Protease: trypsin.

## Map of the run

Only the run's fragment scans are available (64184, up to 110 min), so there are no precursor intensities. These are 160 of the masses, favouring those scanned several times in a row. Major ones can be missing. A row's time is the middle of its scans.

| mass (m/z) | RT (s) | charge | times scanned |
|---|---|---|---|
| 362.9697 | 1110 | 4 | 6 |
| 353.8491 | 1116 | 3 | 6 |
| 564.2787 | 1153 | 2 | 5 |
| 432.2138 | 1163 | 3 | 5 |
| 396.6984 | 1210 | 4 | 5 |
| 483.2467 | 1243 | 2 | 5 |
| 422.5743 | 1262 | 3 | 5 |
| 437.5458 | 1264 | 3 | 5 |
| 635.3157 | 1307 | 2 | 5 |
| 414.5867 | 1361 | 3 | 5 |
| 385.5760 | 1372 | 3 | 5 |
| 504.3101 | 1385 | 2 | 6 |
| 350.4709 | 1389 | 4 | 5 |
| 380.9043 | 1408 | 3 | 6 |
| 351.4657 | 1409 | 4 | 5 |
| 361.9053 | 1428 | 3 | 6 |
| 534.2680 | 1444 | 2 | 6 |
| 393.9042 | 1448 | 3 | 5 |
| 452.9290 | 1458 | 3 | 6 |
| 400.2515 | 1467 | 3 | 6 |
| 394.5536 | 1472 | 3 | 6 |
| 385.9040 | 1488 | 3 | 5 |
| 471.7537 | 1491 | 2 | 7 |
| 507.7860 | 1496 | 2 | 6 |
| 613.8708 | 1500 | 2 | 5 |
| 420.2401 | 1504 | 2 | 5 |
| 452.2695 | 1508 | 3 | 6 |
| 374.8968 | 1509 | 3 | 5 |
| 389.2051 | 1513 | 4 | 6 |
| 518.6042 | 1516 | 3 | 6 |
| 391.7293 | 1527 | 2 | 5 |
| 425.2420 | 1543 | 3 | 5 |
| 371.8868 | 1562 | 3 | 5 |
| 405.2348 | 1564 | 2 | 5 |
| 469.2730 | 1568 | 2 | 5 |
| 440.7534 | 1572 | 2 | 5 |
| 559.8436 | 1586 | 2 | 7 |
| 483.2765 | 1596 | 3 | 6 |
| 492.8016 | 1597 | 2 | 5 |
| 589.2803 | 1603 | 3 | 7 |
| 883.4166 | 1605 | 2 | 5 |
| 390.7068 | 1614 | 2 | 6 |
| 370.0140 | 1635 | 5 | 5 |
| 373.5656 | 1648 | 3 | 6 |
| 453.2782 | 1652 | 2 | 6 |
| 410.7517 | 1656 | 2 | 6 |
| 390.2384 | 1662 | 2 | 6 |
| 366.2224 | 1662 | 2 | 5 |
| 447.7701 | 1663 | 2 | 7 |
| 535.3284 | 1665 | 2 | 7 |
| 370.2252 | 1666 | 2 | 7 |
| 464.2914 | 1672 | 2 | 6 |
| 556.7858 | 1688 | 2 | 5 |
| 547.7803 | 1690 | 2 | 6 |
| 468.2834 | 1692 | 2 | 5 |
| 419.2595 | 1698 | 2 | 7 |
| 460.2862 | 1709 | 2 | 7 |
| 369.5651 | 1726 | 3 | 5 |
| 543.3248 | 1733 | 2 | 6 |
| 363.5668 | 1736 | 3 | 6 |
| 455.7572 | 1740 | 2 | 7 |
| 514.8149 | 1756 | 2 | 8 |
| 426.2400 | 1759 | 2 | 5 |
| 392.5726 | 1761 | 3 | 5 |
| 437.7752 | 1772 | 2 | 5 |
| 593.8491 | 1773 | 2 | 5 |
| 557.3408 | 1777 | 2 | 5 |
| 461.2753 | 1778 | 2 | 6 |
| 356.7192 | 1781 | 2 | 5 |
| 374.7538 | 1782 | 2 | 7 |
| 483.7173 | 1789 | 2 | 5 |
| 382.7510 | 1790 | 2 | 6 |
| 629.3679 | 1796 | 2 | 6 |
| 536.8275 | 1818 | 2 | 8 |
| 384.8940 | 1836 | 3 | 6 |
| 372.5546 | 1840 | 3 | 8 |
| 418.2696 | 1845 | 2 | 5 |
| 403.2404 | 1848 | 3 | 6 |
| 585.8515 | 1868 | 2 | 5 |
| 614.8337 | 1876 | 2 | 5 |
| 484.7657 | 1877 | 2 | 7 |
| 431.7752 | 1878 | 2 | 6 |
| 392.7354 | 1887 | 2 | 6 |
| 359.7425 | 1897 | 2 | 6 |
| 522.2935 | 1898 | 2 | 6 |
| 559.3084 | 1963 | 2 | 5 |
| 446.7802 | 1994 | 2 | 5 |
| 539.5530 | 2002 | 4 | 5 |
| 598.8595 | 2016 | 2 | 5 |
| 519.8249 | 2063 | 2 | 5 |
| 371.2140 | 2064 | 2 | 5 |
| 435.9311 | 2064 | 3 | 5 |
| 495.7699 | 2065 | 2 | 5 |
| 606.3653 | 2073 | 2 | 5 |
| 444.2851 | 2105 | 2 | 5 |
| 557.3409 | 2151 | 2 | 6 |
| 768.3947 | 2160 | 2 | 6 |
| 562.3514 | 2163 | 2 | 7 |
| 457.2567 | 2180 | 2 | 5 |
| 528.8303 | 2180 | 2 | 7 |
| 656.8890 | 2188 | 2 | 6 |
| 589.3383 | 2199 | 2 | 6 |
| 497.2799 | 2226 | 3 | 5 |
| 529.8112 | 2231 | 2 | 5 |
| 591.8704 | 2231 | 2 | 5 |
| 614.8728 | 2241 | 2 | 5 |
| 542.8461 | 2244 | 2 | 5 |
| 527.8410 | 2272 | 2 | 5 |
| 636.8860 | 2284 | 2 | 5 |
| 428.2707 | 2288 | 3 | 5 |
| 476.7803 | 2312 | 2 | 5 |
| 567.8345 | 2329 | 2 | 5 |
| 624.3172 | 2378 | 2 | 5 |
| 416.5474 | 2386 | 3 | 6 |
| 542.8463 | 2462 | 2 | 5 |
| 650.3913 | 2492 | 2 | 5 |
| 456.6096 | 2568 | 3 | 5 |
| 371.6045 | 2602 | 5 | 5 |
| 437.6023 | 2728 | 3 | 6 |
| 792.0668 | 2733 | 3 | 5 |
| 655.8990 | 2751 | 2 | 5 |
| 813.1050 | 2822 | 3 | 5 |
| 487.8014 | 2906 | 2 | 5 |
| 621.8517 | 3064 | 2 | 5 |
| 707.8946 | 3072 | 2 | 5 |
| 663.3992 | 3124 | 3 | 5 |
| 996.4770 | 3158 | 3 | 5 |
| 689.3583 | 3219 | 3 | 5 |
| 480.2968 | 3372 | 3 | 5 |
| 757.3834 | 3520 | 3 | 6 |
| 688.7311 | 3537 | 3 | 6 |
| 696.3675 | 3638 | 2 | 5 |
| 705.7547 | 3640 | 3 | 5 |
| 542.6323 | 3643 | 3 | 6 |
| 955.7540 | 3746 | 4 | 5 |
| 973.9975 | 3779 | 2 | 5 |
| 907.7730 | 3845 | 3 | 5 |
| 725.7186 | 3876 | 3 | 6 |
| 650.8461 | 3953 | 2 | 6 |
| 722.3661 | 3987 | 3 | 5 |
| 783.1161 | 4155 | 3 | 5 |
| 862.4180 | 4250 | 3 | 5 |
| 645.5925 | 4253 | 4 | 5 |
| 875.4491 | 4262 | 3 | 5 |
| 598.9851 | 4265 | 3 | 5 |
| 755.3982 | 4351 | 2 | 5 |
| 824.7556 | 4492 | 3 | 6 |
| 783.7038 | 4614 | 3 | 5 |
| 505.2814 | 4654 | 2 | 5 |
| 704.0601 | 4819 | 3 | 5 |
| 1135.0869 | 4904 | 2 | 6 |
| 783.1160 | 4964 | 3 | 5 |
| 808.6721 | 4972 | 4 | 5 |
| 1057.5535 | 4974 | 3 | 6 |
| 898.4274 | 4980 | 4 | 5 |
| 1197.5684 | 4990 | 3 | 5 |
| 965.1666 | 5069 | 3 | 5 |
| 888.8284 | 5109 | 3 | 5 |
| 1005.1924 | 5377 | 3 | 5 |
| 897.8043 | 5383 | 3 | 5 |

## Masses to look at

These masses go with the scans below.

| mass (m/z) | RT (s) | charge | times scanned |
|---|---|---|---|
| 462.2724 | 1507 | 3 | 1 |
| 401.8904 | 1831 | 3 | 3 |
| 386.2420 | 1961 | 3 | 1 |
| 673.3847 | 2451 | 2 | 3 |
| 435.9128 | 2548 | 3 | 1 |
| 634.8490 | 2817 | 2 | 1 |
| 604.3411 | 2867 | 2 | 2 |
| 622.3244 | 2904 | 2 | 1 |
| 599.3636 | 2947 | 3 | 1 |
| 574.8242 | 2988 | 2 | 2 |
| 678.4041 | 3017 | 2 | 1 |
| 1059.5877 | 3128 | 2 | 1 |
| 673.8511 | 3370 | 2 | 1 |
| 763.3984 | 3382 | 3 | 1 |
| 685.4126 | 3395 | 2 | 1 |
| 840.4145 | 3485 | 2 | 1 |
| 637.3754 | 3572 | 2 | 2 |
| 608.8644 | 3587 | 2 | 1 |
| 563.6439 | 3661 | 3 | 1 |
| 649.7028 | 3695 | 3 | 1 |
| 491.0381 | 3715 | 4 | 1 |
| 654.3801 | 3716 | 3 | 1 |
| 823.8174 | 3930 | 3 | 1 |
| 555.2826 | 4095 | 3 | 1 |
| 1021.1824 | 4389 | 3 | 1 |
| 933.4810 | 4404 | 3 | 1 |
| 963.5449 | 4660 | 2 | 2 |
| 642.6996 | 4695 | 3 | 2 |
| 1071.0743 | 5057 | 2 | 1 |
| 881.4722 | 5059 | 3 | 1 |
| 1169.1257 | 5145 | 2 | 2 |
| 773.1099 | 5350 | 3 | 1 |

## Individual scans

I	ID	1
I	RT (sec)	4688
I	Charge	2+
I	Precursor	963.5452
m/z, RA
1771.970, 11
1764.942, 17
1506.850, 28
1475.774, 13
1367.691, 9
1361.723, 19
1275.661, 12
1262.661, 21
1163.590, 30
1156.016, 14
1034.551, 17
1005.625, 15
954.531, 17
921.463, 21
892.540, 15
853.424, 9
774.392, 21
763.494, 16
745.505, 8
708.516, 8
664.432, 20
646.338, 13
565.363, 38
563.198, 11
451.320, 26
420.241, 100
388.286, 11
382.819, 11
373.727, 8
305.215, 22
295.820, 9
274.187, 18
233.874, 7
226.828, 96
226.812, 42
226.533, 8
Likeliest peptide: [+304.2071]-DPEQFIEVVNK[+304.2071]
ID confidence: 0.99
Alternative assignments: none found
Peak assignments: 305.215 whole tag | 420.241 b1 | 451.320 y1 | 565.363 y2 | 646.338 b3 | 664.432 y3 | 763.494 y4 | 774.392 b4 | 892.540 y5 | 921.463 b5 | 954.531 p-H2O^2 | 1005.625 y6 | 1034.551 b6 | 1163.590 b7 | 1262.661 b8 | 1361.723 b9 | 1475.774 b10 | 1506.850 y10

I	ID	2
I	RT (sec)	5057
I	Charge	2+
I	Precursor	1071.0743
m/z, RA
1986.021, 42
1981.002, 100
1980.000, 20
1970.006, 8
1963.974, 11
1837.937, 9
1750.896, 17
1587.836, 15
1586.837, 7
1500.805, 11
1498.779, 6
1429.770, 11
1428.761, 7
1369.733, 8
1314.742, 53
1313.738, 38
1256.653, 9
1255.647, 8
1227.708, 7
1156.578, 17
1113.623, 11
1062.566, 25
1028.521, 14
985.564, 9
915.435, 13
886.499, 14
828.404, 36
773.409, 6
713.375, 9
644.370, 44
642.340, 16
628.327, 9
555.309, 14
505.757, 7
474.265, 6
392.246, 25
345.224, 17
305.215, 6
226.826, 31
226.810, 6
Likeliest peptide: [+304.2071]-SYSADSIQVLEGLEAVR
ID confidence: 0.99
Alternative assignments: none found
Peak assignments: 305.215 whole tag | 345.224 y3 | 392.246 b1 | 474.265 y4 | 555.309 b2 | 642.340 b3 | 644.370 y6 | 713.375 b4 | 773.409 y7 | 828.404 b5 | 886.499 y8 | 915.435 b6 | 985.564 y9 | 1028.521 b7 | 1062.566 p-NH3^2 | 1113.623 y10 | 1156.578 b8 | 1255.647 b9 | 1256.653 b9 13C | 1313.738 y12 | 1314.742 y12 13C | 1428.761 y13 | 1429.770 y13 13C | 1586.837 y15

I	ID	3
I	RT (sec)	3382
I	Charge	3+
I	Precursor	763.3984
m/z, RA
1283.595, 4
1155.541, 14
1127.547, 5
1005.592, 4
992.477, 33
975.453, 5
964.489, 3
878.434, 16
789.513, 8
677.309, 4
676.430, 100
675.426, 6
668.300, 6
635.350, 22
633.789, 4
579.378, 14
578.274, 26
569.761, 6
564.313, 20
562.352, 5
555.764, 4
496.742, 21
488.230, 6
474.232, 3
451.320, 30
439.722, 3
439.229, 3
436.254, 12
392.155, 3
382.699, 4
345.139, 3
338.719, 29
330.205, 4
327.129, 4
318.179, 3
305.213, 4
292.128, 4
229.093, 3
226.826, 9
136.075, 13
Likeliest peptide: [+304.2071]-MQAENNYQSELPQK[+304.2071]
ID confidence: 0.65
Alternative assignments: [+304.2071]-MQAENNYQSEIPQK[+304.2071], 0.35
Leucine and isoleucine cannot be told apart here.
Peak assignments under the best match: 136.075 immonium Y | 229.093 NN internal | 292.128 YQ internal | 305.213 whole tag | 327.129 QSE-H2O internal | 330.205 y3-NH3^2 | 338.719 y3^2 | 345.139 QSE internal | 392.155 NNY internal | 436.254 b1 | 451.320 y1 | 562.352 y2-NH3 | 564.313 b2 | 579.378 y2 | 635.350 b3 | 676.430 y3 | 789.513 y4 | 878.434 b5 | 964.489 a6 | 975.453 b6-NH3 | 992.477 b6 | 1005.592 y6 | 1127.547 a7 | 1155.541 b7 | 1283.595 b8

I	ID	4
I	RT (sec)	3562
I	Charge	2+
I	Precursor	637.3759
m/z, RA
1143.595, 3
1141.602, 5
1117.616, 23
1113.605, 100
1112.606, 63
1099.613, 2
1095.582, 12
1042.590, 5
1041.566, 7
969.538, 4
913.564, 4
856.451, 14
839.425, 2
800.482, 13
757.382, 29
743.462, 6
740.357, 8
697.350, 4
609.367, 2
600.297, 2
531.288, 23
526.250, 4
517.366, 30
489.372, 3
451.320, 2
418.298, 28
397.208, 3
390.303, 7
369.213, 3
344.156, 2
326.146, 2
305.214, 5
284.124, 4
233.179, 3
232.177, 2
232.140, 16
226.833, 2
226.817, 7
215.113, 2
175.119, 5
Likeliest peptide: [+304.2071]-LVPEGIEGR
ID confidence: 0.99
Alternative assignments: none found
Peak assignments: 175.119 y1 | 215.113 y2-NH3 | 232.140 y2 | 284.124 PEG internal | 305.214 whole tag | 344.156 y3-NH3 | 390.303 a1 | 397.208 PEGI internal | 418.298 b1 | 489.372 a2 | 517.366 b2 | 526.250 PEGIE internal | 531.288 y5 | 740.357 y7-NH3 | 743.462 b4 | 757.382 y7 | 800.482 b5 | 839.425 y8-NH3 | 856.451 y8 | 913.564 b6

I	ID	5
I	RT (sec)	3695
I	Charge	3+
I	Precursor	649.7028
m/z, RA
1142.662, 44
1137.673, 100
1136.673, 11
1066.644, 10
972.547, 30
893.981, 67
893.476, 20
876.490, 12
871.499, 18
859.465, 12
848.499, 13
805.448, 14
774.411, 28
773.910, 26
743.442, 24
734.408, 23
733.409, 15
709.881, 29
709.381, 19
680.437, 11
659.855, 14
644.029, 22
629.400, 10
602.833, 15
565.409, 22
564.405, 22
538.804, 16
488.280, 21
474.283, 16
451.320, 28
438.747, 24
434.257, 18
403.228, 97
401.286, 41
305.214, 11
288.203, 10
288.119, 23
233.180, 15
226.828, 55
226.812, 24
Likeliest peptide: [+304.2071]-LQSDQVLETANRLR
ID confidence: 0.90
Alternative assignments: none found
Peak assignments: 288.203 y2 | 305.214 whole tag | 644.029 p-NH3^3 | 859.465 y7 | 876.490 b5 | 972.547 y8

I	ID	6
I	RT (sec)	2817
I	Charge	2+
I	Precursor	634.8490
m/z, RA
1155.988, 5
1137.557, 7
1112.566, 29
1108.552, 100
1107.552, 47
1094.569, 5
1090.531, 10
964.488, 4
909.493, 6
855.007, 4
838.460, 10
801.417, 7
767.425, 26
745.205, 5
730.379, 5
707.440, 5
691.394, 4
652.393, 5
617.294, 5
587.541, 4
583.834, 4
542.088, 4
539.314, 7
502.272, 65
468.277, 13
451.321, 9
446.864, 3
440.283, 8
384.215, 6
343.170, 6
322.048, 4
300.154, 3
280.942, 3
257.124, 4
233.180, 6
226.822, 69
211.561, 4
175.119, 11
Likeliest peptide: [+304.2071]-YALN[+0.9840]AANAR
ID confidence: 0.99
Alternative assignments: none found
Peak assignments: 175.119 y1 | 257.124 AAN internal | 300.154 ALN[+0.9840] internal | 343.170 y3-NH3 | 440.283 a1 | 468.277 b1 | 502.272 y5 | 539.314 b2 | 617.294 y6 | 652.393 b3 | 730.379 y7 | 767.425 b4 | 801.417 y8 | 838.460 b5 | 909.493 b6 | 1094.569 b8

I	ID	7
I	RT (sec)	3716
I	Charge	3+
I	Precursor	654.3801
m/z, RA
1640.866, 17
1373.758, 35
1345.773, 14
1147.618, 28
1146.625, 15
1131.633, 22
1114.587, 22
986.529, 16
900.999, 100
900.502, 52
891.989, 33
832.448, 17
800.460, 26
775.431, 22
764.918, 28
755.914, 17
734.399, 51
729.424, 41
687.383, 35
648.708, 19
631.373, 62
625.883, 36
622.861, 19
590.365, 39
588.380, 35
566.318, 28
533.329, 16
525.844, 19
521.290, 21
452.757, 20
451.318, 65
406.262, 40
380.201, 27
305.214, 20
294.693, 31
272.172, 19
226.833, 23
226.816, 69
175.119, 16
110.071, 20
Likeliest peptide: [+304.2071]-LRAEVEELEHK[+304.2071]
ID confidence: 0.90
Alternative assignments: none found
Peak assignments: 110.071 immonium H | 294.693 y2^2 | 305.214 whole tag | 451.318 y1 | 566.318 b7^2 | 588.380 y2 | 622.861 b8^2 | 648.708 p-NH3^3 | 687.383 b9^2 | 755.914 b10^2 | 1131.633 b7 | 1373.758 b9
Further peaks fit a co-eluting peptide: [+304.2071]-SEVNLGAGEAGSVTIPR, charge 3, m/z 654.36; its peaks: 175.119 y1 | 272.172 y2 | 521.290 b2 | 729.424 y7 | 734.399 b4 | 800.460 y8 | 986.529 y10 | 1114.587 y12

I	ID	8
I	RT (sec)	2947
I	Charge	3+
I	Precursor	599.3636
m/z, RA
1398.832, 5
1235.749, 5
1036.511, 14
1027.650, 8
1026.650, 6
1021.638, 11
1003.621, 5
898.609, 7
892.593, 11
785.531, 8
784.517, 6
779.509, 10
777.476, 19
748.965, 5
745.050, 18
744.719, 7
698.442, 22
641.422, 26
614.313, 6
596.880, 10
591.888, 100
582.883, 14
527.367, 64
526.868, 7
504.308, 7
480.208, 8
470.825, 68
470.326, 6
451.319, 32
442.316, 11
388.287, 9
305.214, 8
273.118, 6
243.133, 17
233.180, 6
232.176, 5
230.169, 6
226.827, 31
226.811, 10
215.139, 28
Likeliest peptide: LEGTNVELGK[+304.2071]K[+304.2071]
ID confidence: 0.99
Alternative assignments: none found
Peak assignments: 215.139 a2 | 243.133 b2 | 273.118 GTN internal | 305.214 whole tag | 442.316 y2^2 | 451.319 y1 | 470.825 y3^2 | 527.367 y4^2 | 582.883 y5-H2O^2 | 591.888 y5^2 | 614.313 b6 | 641.422 y6^2 | 698.442 y7^2 | 748.965 y8^2 | 777.476 y9^2

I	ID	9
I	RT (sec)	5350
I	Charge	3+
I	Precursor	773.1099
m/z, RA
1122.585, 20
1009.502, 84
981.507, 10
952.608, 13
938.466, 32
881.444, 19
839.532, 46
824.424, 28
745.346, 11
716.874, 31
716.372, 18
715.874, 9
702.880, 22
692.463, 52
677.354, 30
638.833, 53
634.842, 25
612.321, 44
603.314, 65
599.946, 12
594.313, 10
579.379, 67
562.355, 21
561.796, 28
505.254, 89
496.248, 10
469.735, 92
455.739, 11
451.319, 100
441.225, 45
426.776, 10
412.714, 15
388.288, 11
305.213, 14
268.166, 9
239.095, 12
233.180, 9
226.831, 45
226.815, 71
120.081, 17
Likeliest peptide: [+304.2071]-NSGGGFGGAITAALFLQK[+304.2071]
ID confidence: 0.99
Alternative assignments: none found
Peak assignments: 120.081 immonium F | 305.213 whole tag | 451.319 y1 | 562.355 y2-NH3 | 579.379 y2 | 677.354 b5 | 692.463 y3 | 824.424 b6 | 839.532 y4 | 881.444 b7 | 938.466 b8 | 952.608 y5 | 981.507 a9 | 1009.502 b9 | 1122.585 b10

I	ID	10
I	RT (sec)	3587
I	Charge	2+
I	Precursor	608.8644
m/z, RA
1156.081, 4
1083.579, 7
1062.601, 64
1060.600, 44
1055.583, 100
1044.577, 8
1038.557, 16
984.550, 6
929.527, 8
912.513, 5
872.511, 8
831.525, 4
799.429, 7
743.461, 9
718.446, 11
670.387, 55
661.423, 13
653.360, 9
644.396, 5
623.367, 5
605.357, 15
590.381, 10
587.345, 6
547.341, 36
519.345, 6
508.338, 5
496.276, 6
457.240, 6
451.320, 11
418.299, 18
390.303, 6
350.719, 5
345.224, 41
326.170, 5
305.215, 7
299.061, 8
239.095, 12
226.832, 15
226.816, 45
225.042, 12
Likeliest peptide: [+304.2071]-LEPVEGLR
ID confidence: 0.99
Alternative assignments: none found
Peak assignments: 305.215 whole tag | 326.170 EPV internal | 345.224 y3 | 390.303 a1 | 418.299 b1 | 457.240 y4-NH3 | 496.276 PVEGL internal | 519.345 a2 | 547.341 b2 | 644.396 b3 | 653.360 y6-NH3 | 670.387 y6 | 743.461 b4 | 799.429 y7 | 872.511 b5 | 929.527 b6

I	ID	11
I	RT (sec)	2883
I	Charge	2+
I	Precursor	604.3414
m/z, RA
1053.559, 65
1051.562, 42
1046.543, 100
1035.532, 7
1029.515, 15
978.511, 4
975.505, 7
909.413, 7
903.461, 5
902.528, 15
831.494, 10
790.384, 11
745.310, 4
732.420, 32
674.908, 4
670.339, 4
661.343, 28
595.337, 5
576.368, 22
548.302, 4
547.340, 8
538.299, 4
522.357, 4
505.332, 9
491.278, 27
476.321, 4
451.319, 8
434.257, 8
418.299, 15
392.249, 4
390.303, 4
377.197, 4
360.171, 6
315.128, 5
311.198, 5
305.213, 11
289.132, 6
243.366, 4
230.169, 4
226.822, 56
Likeliest peptide: [+304.2071]-IEGQVAMR
ID confidence: 0.98
Alternative assignments: none found
Peak assignments: 289.132 y2-NH3 | 305.213 whole tag | 315.128 EGQ internal | 360.171 y3-NH3 | 377.197 y3 | 390.303 a1 | 418.299 b1 | 547.340 b2 | 576.368 a3 | 595.337 p-H2O^2 | 661.343 y6 | 732.420 b4 | 790.384 y7 | 831.494 b5 | 902.528 b6

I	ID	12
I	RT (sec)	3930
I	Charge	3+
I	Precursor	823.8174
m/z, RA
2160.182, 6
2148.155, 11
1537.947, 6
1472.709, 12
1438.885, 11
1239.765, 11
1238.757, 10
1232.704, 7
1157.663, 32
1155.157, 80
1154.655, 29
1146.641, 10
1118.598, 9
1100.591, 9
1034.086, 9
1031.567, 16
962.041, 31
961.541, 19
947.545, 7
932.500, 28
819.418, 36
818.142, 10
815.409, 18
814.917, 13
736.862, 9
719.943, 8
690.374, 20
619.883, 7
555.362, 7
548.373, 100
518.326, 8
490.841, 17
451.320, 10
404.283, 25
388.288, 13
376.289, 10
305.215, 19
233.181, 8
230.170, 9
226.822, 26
Likeliest peptide: [+304.2071]-VNGDEIVSIEEK[+304.2071]PK[+304.2071]
ID confidence: 0.99
Alternative assignments: none found
Peak assignments: 305.215 whole tag | 376.289 a1 | 404.283 b1 | 451.320 y1 | 490.841 y3^2 | 518.326 b2 | 548.373 y2 | 555.362 y4^2 | 619.883 y5^2 | 690.374 b4 | 719.943 y7^2 | 818.142 p-NH3^3 | 819.418 b5 | 932.500 b6 | 961.541 b12^2 | 962.041 b12^2 13C | 1031.567 b7 | 1100.591 b8-H2O | 1118.598 b8 | 1238.757 y5 | 1239.765 y5 13C | 1438.885 y7 | 1537.947 y8

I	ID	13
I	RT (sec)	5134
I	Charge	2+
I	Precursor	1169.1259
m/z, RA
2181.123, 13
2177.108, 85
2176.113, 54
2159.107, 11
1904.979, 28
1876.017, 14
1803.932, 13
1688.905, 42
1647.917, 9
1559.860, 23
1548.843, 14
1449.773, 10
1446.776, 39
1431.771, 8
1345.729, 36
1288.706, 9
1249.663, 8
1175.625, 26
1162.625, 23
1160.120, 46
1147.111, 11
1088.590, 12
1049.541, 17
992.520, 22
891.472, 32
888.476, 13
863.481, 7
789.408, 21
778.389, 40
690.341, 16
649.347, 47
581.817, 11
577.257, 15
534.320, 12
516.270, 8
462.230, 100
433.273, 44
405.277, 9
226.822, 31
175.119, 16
Likeliest peptide: [+304.2071]-QTDELTGLSSLVVLDSAER
ID confidence: 0.99
Alternative assignments: none found
Peak assignments: 175.119 y1 | 405.277 a1 | 433.273 b1 | 462.230 y4 | 534.320 b2 | 577.257 y5 | 649.347 b3 | 690.341 y6 | 778.389 b4 | 789.408 y7 | 863.481 a5 | 888.476 y8 | 891.472 b5 | 992.520 b6 | 1049.541 b7 | 1088.590 y10 | 1160.120 p-H2O^2 | 1162.625 b8 | 1175.625 y11 | 1249.663 b9 | 1288.706 y12 | 1345.729 y13 | 1431.771 b11-H2O | 1446.776 y14 | 1449.773 b11 | 1548.843 b12 | 1559.860 y15 | 1647.917 b13 | 1688.905 y16 | 1803.932 y17 | 1876.017 b15 | 1904.979 y18

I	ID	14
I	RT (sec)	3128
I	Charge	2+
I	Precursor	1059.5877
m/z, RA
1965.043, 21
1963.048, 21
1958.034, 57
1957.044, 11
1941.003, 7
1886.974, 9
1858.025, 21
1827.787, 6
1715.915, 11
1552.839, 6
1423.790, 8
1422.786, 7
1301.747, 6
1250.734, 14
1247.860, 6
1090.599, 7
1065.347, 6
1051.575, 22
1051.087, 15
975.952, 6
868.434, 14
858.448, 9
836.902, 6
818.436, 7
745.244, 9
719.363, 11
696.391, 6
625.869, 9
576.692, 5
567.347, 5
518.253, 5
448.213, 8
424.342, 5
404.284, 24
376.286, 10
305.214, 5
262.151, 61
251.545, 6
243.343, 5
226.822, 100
Likeliest peptide: [+304.2071]-VYEGDK[+304.2071]VVTAADSR
ID confidence: 0.99
Alternative assignments: none found
Peak assignments: 262.151 y2 | 305.214 whole tag | 376.286 a1 | 404.284 b1 | 448.213 y4 | 567.347 b2 | 625.869 y9^2 | 696.391 b3 | 719.363 y7 | 818.436 y8 | 868.434 b5 | 1051.087 p-NH3^2 | 1250.734 y9 | 1422.786 y11 | 1423.790 y11 13C

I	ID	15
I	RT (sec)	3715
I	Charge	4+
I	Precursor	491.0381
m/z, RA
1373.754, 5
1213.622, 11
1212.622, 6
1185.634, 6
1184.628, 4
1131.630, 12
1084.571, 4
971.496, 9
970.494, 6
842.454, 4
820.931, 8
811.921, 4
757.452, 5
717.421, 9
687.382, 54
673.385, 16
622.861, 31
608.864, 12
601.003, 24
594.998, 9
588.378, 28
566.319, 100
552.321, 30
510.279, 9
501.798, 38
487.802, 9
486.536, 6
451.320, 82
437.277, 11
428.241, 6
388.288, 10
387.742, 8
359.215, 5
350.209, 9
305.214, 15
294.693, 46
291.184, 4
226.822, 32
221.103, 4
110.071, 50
The same neutral mass as scan 7, in a different charge state and at about the same time. The peaks in common include scan 7's b7, b7^2, b8^2, b9, b9^2, y1, y2 and y2^2.
Likeliest peptide: [+304.2071]-LRAEVEELEHK[+304.2071]
ID confidence: 0.99
Alternative assignments: none found
Peak assignments: 110.071 immonium H | 294.693 y2^2 | 305.214 whole tag | 350.209 y3-H2O^2 | 359.215 y3^2 | 387.742 b4^2 | 437.277 b5^2 | 451.320 y1 | 486.536 p-H2O^4 | 501.798 b6^2 | 566.319 b7^2 | 588.378 y2 | 622.861 b8^2 | 687.382 b9^2 | 717.421 y3 | 757.452 b4-NH3 | 1131.630 b7 | 1373.754 b9

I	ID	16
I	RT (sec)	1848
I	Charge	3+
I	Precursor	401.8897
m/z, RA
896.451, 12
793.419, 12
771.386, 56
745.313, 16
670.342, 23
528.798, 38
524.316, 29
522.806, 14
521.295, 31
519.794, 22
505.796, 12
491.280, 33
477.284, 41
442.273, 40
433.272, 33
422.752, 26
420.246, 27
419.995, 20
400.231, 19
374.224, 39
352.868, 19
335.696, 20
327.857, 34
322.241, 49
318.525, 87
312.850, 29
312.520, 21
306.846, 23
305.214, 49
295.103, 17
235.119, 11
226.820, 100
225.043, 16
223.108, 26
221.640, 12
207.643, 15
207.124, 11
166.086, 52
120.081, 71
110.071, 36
Likeliest peptide: [+304.2071]-QTGRPHGF
ID confidence: 0.99
Alternative assignments: none found
Peak assignments: 110.071 immonium H | 120.081 immonium F | 166.086 y1 | 223.108 y2 | 305.214 whole tag | 374.224 b4^2 | 422.752 b5^2 | 433.272 b1 | 491.280 b6^2 | 519.794 b7^2 | 670.342 y6 | 771.386 y7

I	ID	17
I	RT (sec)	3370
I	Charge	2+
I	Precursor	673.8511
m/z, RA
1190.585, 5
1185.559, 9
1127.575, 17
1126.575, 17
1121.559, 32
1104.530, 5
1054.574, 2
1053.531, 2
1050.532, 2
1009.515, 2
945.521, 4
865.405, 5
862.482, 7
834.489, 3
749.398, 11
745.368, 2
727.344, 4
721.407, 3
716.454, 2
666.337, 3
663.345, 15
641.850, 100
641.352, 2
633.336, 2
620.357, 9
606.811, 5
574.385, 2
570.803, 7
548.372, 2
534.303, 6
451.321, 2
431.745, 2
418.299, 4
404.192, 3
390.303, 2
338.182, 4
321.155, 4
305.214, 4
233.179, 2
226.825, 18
Likeliest peptide: [+304.2071]-ISDELM[+15.9949]YR
ID confidence: 0.90
Alternative assignments: none found
Peak assignments: 305.214 whole tag | 321.155 y2-NH3 | 338.182 y2 | 390.303 a1 | 418.299 b1 | 534.303 y4-CH4SO | 620.357 b3 | 641.850 p-CH4SO^2 | 663.345 y5-CH4SO | 721.407 a4 | 727.344 y5 | 749.398 b4 | 834.489 a5 | 862.482 b5 | 865.405 y7-CH4SO | 945.521 b6-CH4SO | 1009.515 b6

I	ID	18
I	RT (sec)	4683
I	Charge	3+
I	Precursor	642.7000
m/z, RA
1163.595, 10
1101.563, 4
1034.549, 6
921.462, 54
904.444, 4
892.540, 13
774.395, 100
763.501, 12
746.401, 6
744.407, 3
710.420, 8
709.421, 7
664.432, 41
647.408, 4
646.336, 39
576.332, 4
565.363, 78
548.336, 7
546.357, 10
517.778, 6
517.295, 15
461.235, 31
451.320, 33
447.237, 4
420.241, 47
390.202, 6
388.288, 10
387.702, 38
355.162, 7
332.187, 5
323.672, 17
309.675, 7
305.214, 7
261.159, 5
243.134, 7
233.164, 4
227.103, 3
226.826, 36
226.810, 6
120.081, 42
Same neutral mass as scan 1, in a different charge state and at about the same time. Shared peaks include scan 1's b5, b6, b7, y1, y2, y3, y4 and y5.
Likeliest peptide: [+304.2071]-DPEQFIEVVNK[+304.2071]
ID confidence: 0.99
Alternative assignments: none found
Peak assignments: 120.081 immonium F | 227.103 PE internal | 233.164 FI-CO internal | 243.134 IE internal | 261.159 FI internal | 305.214 whole tag | 355.162 PEQ internal | 390.202 FIE internal | 420.241 b1 | 451.320 y1 | 517.295 b2 | 548.336 y2-NH3 | 565.363 y2 | 646.336 b3 | 647.408 y3-NH3 | 664.432 y3 | 746.401 a4 | 763.501 y4 | 774.395 b4 | 892.540 y5 | 904.444 b5-NH3 | 921.462 b5 | 1034.549 b6 | 1163.595 b7

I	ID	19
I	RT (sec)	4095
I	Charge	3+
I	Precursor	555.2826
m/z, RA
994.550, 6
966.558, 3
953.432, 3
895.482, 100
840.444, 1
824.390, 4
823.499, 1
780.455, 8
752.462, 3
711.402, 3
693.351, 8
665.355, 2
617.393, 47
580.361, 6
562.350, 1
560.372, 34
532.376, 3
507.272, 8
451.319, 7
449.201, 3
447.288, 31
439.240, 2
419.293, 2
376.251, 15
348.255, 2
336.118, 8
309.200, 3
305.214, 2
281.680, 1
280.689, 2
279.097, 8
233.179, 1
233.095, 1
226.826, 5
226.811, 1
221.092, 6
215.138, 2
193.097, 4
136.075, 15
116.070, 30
Likeliest peptide: [+304.2071]-SDWMEMEK[+304.2071]
ID confidence: 0.90
Alternative assignments: none found
Peak assignments: 281.680 y2-H2O^2 | 305.214 whole tag | 451.319 y1 | 507.272 b2 | 562.350 y2-H2O | 580.361 y2 | 665.355 a3 | 693.351 b3 | 711.402 y3 | 824.390 b4 | 840.444 y4 | 953.432 b5

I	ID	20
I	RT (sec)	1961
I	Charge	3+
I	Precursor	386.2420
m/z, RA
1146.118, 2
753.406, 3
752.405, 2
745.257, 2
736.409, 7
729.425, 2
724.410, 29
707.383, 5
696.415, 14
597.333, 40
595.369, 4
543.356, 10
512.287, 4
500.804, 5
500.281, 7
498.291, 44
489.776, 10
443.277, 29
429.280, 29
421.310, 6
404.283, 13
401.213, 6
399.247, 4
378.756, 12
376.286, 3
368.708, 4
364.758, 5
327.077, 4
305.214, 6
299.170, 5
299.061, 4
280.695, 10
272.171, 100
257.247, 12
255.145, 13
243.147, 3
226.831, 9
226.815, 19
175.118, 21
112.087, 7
Likeliest peptide: [+304.2071]-VRPVQ[+0.9840]PR
ID confidence: 0.99
Alternative assignments: none found
Peak assignments: 112.087 immonium R-NH3 | 175.118 y1 | 255.145 y2-NH3 | 272.171 y2 | 280.695 b2^2 | 299.170 y5^2 | 305.214 whole tag | 368.708 y6-NH3^2 | 376.286 a1 | 378.756 b4^2 | 401.213 y3 | 404.283 b1 | 443.277 b5^2 | 500.281 y4 | 543.356 b2-NH3 | 597.333 y5 | 736.409 y6-NH3

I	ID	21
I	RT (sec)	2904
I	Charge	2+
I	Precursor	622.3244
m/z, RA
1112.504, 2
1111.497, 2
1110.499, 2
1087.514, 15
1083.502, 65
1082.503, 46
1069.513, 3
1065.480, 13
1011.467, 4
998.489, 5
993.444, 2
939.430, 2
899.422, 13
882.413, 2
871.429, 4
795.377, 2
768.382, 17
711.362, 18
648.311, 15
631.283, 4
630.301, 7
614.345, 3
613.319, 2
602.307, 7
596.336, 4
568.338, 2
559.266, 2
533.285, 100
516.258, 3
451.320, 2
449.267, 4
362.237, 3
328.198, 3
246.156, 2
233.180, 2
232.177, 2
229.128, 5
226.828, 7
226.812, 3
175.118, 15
Likeliest peptide: [+304.2071]-GSFN[+0.9840]GMVAR
ID confidence: 0.99
Alternative assignments: none found
Peak assignments: 175.118 y1 | 229.128 y2-NH3 | 246.156 y2 | 328.198 y3-NH3 | 362.237 b1 | 449.267 b2 | 516.258 y5-NH3 | 533.285 y5 | 568.338 a3 | 596.336 b3 | 613.319 p-H2O^2 | 631.283 y6-NH3 | 648.311 y6 | 711.362 b4 | 768.382 b5 | 795.377 y7 | 871.429 a6 | 882.413 y8 | 899.422 b6 | 998.489 b7

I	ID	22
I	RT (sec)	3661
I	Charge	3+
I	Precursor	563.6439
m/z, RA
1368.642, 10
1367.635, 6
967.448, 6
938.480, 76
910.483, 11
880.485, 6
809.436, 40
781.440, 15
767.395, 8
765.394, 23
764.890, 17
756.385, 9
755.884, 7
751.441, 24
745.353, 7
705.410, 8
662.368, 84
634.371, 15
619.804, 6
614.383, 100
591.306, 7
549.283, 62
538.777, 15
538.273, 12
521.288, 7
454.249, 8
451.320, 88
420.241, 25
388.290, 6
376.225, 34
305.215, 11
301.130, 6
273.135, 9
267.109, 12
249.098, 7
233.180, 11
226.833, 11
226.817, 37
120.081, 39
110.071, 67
Likeliest peptide: [+304.2071]-DELFEHYK[+304.2071]
ID confidence: 0.99
Alternative assignments: none found
Peak assignments: 110.071 immonium H | 120.081 immonium F | 249.098 EH-H2O internal | 267.109 EH internal | 273.135 HY-CO internal | 301.130 HY internal | 305.215 whole tag | 376.225 y3^2 | 420.241 b1 | 451.320 y1 | 521.288 a2 | 538.273 b6^2 | 538.777 b6^2 13C | 549.283 b2 | 614.383 y2 | 619.804 b7^2 | 634.371 a3 | 662.368 b3 | 751.441 y3 | 781.440 a4 | 809.436 b4 | 880.485 y4 | 910.483 a5 | 938.480 b5

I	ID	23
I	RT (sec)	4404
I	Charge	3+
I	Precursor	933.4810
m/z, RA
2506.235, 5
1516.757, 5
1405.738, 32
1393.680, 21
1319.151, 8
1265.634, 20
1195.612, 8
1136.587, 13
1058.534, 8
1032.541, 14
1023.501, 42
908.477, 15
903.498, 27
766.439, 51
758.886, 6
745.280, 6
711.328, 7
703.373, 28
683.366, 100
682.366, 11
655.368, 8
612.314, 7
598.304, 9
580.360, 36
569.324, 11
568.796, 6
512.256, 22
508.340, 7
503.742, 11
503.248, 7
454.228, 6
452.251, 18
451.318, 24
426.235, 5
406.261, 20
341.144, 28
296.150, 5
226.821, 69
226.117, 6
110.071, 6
Likeliest peptide: [+304.2071]-TYNPQDIEQPLYEHWEK[+304.2071]
ID confidence: 0.99
Alternative assignments: none found
Peak assignments: 110.071 immonium H | 226.117 PQ internal | 341.144 PQD internal | 406.261 b1 | 451.318 y1 | 452.251 y4^2 | 454.228 PQDI internal | 503.248 PLYE internal | 569.324 b2 | 580.360 y2 | 598.304 y6^2 | 655.368 a3 | 683.366 b3 | 703.373 y8^2 | 711.328 PQDIEQ internal | 758.886 y9-NH3^2 | 766.439 y3 | 903.498 y4 | 908.477 b5 | 1023.501 b6 | 1032.541 y5 | 1058.534 y14^2 | 1136.587 b7 | 1195.612 y6 | 1265.634 b8 | 1393.680 b9 | 1405.738 y8 | 1516.757 y9-NH3

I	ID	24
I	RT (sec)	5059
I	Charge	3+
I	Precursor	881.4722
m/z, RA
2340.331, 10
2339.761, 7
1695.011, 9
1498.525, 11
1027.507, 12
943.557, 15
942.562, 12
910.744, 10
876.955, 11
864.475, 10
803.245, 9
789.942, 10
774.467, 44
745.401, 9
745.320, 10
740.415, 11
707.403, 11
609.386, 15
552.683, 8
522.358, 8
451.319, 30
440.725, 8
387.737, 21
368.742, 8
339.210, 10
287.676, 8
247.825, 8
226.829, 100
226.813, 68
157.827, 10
Likeliest peptide: [+304.2071]-M[+15.9949]GEEIFVAEQFVPAPPEK[+304.2071]
ID confidence: 0.90
Alternative assignments: none found
Peak assignments: 339.210 y3^2 | 387.737 y4^2 | 451.319 y1 | 774.467 y4 | 942.562 y6 | 1027.507 b6

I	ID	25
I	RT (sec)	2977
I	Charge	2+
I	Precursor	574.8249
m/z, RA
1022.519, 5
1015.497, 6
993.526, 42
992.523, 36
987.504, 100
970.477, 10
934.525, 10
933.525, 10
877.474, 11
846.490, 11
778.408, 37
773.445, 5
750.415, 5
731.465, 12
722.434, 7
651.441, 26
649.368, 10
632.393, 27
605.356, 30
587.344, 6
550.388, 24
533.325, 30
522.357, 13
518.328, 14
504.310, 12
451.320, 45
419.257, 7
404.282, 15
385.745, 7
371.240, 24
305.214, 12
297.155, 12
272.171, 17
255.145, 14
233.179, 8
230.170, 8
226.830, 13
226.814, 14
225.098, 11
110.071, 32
Likeliest peptide: [+304.2071]-NVMQ[+0.9840]VPR
ID confidence: 0.99
Alternative assignments: none found
Peak assignments: 255.145 y2-NH3 | 272.171 y2 | 305.214 whole tag | 371.240 y3 | 419.257 b1 | 518.328 b2 | 649.368 b3 | 750.415 a4 | 778.408 b4 | 877.474 b5

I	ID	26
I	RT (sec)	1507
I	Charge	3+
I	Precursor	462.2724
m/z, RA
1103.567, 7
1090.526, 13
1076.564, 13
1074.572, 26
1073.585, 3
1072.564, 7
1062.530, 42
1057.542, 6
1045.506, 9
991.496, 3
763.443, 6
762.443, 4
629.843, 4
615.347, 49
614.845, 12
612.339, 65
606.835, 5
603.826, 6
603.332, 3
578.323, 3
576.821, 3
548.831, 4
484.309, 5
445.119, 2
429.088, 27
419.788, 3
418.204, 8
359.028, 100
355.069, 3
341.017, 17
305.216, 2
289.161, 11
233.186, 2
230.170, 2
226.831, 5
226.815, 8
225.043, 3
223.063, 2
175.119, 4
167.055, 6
Likeliest peptide: [+304.2071]-TK[+304.2071]EEGGR
ID confidence: 0.50
Alternative assignments: other, 0.50
Peak assignments: 175.119 y1 | 289.161 y3 | 305.216 whole tag | 418.204 y4 | 419.788 b2^2 | 484.309 b3^2 | 548.831 b4^2

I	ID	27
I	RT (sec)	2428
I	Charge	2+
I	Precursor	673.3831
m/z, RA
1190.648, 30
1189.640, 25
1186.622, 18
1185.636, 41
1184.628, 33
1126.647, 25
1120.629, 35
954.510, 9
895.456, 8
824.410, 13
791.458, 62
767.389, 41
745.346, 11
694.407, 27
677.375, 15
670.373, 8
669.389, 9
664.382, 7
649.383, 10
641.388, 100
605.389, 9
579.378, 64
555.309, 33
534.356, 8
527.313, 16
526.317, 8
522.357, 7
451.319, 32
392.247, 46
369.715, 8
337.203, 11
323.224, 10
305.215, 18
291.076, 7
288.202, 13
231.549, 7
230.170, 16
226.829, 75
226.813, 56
Likeliest peptide: [+304.2071]-SYPN[+0.9840]GAK[+304.2071]
ID confidence: 0.99
Alternative assignments: none found
Peak assignments: 305.215 whole tag | 392.247 b1 | 451.319 y1 | 522.357 y2 | 527.313 a2 | 555.309 b2 | 579.378 y3 | 664.382 p-H2O^2 | 677.375 y4-NH3 | 694.407 y4 | 767.389 b4 | 791.458 y5 | 824.410 b5 | 895.456 b6

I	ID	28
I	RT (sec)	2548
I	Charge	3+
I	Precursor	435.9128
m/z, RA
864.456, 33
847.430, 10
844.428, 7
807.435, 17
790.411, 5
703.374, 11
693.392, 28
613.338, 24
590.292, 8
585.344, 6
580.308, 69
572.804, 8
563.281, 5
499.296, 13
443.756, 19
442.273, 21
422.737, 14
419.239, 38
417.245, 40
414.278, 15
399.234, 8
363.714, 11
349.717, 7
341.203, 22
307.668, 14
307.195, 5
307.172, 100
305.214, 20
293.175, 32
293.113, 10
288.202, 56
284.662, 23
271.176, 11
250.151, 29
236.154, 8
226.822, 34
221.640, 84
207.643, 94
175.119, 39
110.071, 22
Likeliest peptide: [+304.2071]-HGNLYEIR
ID confidence: 0.99
Alternative assignments: none found
Peak assignments: 110.071 immonium H | 175.119 y1 | 221.640 b1^2 | 250.151 b2^2 | 271.176 y2-NH3 | 288.202 y2 | 293.113 YE internal | 305.214 whole tag | 307.172 b3^2 | 363.714 b4^2 | 399.234 y3-H2O | 414.278 a1 | 417.245 y3 | 442.273 b1 | 499.296 b2 | 563.281 y4-NH3 | 580.308 y4 | 585.344 a3 | 613.338 b3 | 693.392 y5 | 790.411 y6-NH3 | 807.435 y6 | 847.430 y7-NH3 | 864.456 y7

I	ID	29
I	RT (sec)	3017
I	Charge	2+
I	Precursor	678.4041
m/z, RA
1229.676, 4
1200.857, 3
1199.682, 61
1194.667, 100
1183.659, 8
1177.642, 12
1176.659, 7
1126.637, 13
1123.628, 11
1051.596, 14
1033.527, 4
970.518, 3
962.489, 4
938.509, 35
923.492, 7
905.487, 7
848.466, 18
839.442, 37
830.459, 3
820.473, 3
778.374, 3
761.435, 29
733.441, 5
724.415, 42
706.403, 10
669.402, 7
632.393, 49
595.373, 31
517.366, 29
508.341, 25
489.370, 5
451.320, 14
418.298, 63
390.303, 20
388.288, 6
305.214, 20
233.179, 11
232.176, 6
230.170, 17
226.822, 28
Likeliest peptide: [+304.2071]-LVDESGK[+304.2071]
ID confidence: 0.95
Alternative assignments: none found
Peak assignments: 305.214 whole tag | 390.303 a1 | 418.298 b1 | 451.320 y1 | 489.370 a2 | 508.341 y2 | 517.366 b2 | 595.373 y3 | 632.393 b3 | 669.402 p-H2O^2 | 706.403 y4-H2O | 724.415 y4 | 733.441 a4 | 761.435 b4 | 820.473 a5 | 830.459 b5-H2O | 839.442 y5 | 848.466 b5 | 905.487 b6 | 938.509 y6

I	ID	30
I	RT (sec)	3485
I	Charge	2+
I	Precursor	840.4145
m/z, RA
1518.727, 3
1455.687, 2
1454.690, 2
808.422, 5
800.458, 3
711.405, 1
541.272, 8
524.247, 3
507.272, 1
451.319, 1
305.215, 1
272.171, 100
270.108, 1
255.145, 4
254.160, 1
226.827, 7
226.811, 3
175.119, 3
Relative to scan 19, this peptide measures about 15.99 Da heavier. Recurring here: scan 19's b2, y1 and y3.
Likeliest peptide: [+304.2071]-SDWM[+15.9949]EMEK[+304.2071]
ID confidence: 0.85
Alternative assignments: other, 0.15
Peak assignments: 305.215 whole tag | 451.319 y1 | 507.272 b2 | 711.405 y3 | 808.422 p-CH4SO^2

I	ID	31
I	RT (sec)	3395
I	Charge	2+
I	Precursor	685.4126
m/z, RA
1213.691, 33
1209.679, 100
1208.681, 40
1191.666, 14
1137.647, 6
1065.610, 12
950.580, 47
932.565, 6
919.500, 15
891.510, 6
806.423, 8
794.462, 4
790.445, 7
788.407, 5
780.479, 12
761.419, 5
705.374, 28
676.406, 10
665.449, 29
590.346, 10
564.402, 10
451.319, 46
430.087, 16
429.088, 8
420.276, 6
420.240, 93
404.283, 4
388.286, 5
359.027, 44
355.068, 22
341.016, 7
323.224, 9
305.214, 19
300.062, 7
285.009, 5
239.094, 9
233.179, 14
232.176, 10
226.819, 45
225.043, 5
Likeliest peptide: [+304.2071]-N[+0.9840]GIDTLK[+304.2071]
ID confidence: 0.99
Alternative assignments: none found
Peak assignments: 305.214 whole tag | 420.240 b1 | 451.319 y1 | 564.402 y2 | 590.346 b3 | 665.449 y3 | 676.406 p-H2O^2 | 705.374 b4 | 780.479 y4 | 788.407 b5-H2O | 806.423 b5 | 891.510 a6 | 919.500 b6 | 932.565 y6-H2O | 950.580 y6

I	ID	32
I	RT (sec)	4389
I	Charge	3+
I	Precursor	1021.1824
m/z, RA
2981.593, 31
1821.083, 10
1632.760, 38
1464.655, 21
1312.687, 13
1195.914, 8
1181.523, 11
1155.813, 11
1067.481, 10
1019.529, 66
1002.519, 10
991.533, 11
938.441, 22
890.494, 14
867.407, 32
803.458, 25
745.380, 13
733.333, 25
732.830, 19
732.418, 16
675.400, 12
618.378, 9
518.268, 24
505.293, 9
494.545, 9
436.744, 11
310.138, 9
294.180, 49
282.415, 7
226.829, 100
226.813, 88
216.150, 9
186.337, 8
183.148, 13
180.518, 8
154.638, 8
Likeliest peptide: [+304.2071]-AELGGASEPLTVPAPWNEAPHDAQGSR
ID confidence: 0.99
Alternative assignments: none found
Peak assignments: 505.293 b2 | 518.268 y5 | 618.378 b3 | 675.400 b4 | 732.418 b5 | 732.830 y13^2 | 733.333 y13^2 13C | 803.458 b6 | 867.407 y8 | 890.494 b7 | 938.441 y9 | 991.533 a8 | 1019.529 b8 | 1067.481 y10 | 1181.523 y11 | 1464.655 y13 | 1632.760 y15

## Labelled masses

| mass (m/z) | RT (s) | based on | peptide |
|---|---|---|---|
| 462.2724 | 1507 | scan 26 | [+304.2071]-TK[+304.2071]EEGGR (uncertain) |
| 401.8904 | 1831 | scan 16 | [+304.2071]-QTGRPHGF |
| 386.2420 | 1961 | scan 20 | [+304.2071]-VRPVQ[+0.9840]PR |
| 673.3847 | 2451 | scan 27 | [+304.2071]-SYPN[+0.9840]GAK[+304.2071] |
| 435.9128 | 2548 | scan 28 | [+304.2071]-HGNLYEIR |
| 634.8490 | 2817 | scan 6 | [+304.2071]-YALN[+0.9840]AANAR |
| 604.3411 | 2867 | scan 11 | [+304.2071]-IEGQVAMR |
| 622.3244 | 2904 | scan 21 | [+304.2071]-GSFN[+0.9840]GMVAR |
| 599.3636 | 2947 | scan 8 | LEGTNVELGK[+304.2071]K[+304.2071] |
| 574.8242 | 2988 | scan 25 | [+304.2071]-NVMQ[+0.9840]VPR |
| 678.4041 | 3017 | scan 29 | [+304.2071]-LVDESGK[+304.2071] |
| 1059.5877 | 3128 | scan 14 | [+304.2071]-VYEGDK[+304.2071]VVTAADSR |
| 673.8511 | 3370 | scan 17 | [+304.2071]-ISDELM[+15.9949]YR |
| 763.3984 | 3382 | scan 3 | [+304.2071]-MQAENNYQSELPQK[+304.2071] (I or L uncertain) |
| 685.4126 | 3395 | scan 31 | [+304.2071]-N[+0.9840]GIDTLK[+304.2071] |
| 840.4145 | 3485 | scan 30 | [+304.2071]-SDWM[+15.9949]EMEK[+304.2071] |
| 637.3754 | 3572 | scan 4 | [+304.2071]-LVPEGIEGR |
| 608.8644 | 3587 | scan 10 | [+304.2071]-LEPVEGLR |
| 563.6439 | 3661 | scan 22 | [+304.2071]-DELFEHYK[+304.2071] |
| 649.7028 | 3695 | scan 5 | [+304.2071]-LQSDQVLETANRLR |
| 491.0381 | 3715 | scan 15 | [+304.2071]-LRAEVEELEHK[+304.2071] |
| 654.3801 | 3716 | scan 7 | [+304.2071]-LRAEVEELEHK[+304.2071] |
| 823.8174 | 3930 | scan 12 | [+304.2071]-VNGDEIVSIEEK[+304.2071]PK[+304.2071] |
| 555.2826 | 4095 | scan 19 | [+304.2071]-SDWMEMEK[+304.2071] |
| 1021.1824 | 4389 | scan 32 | [+304.2071]-AELGGASEPLTVPAPWNEAPHDAQGSR |
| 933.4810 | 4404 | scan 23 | [+304.2071]-TYNPQDIEQPLYEHWEK[+304.2071] |
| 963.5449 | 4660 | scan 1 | [+304.2071]-DPEQFIEVVNK[+304.2071] |
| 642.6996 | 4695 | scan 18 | [+304.2071]-DPEQFIEVVNK[+304.2071] |
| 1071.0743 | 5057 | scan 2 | [+304.2071]-SYSADSIQVLEGLEAVR |
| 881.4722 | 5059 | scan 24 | [+304.2071]-M[+15.9949]GEEIFVAEQFVPAPPEK[+304.2071] |
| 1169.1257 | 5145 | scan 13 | [+304.2071]-QTDELTGLSSLVVLDSAER |
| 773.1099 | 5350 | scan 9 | [+304.2071]-NSGGGFGGAITAALFLQK[+304.2071] |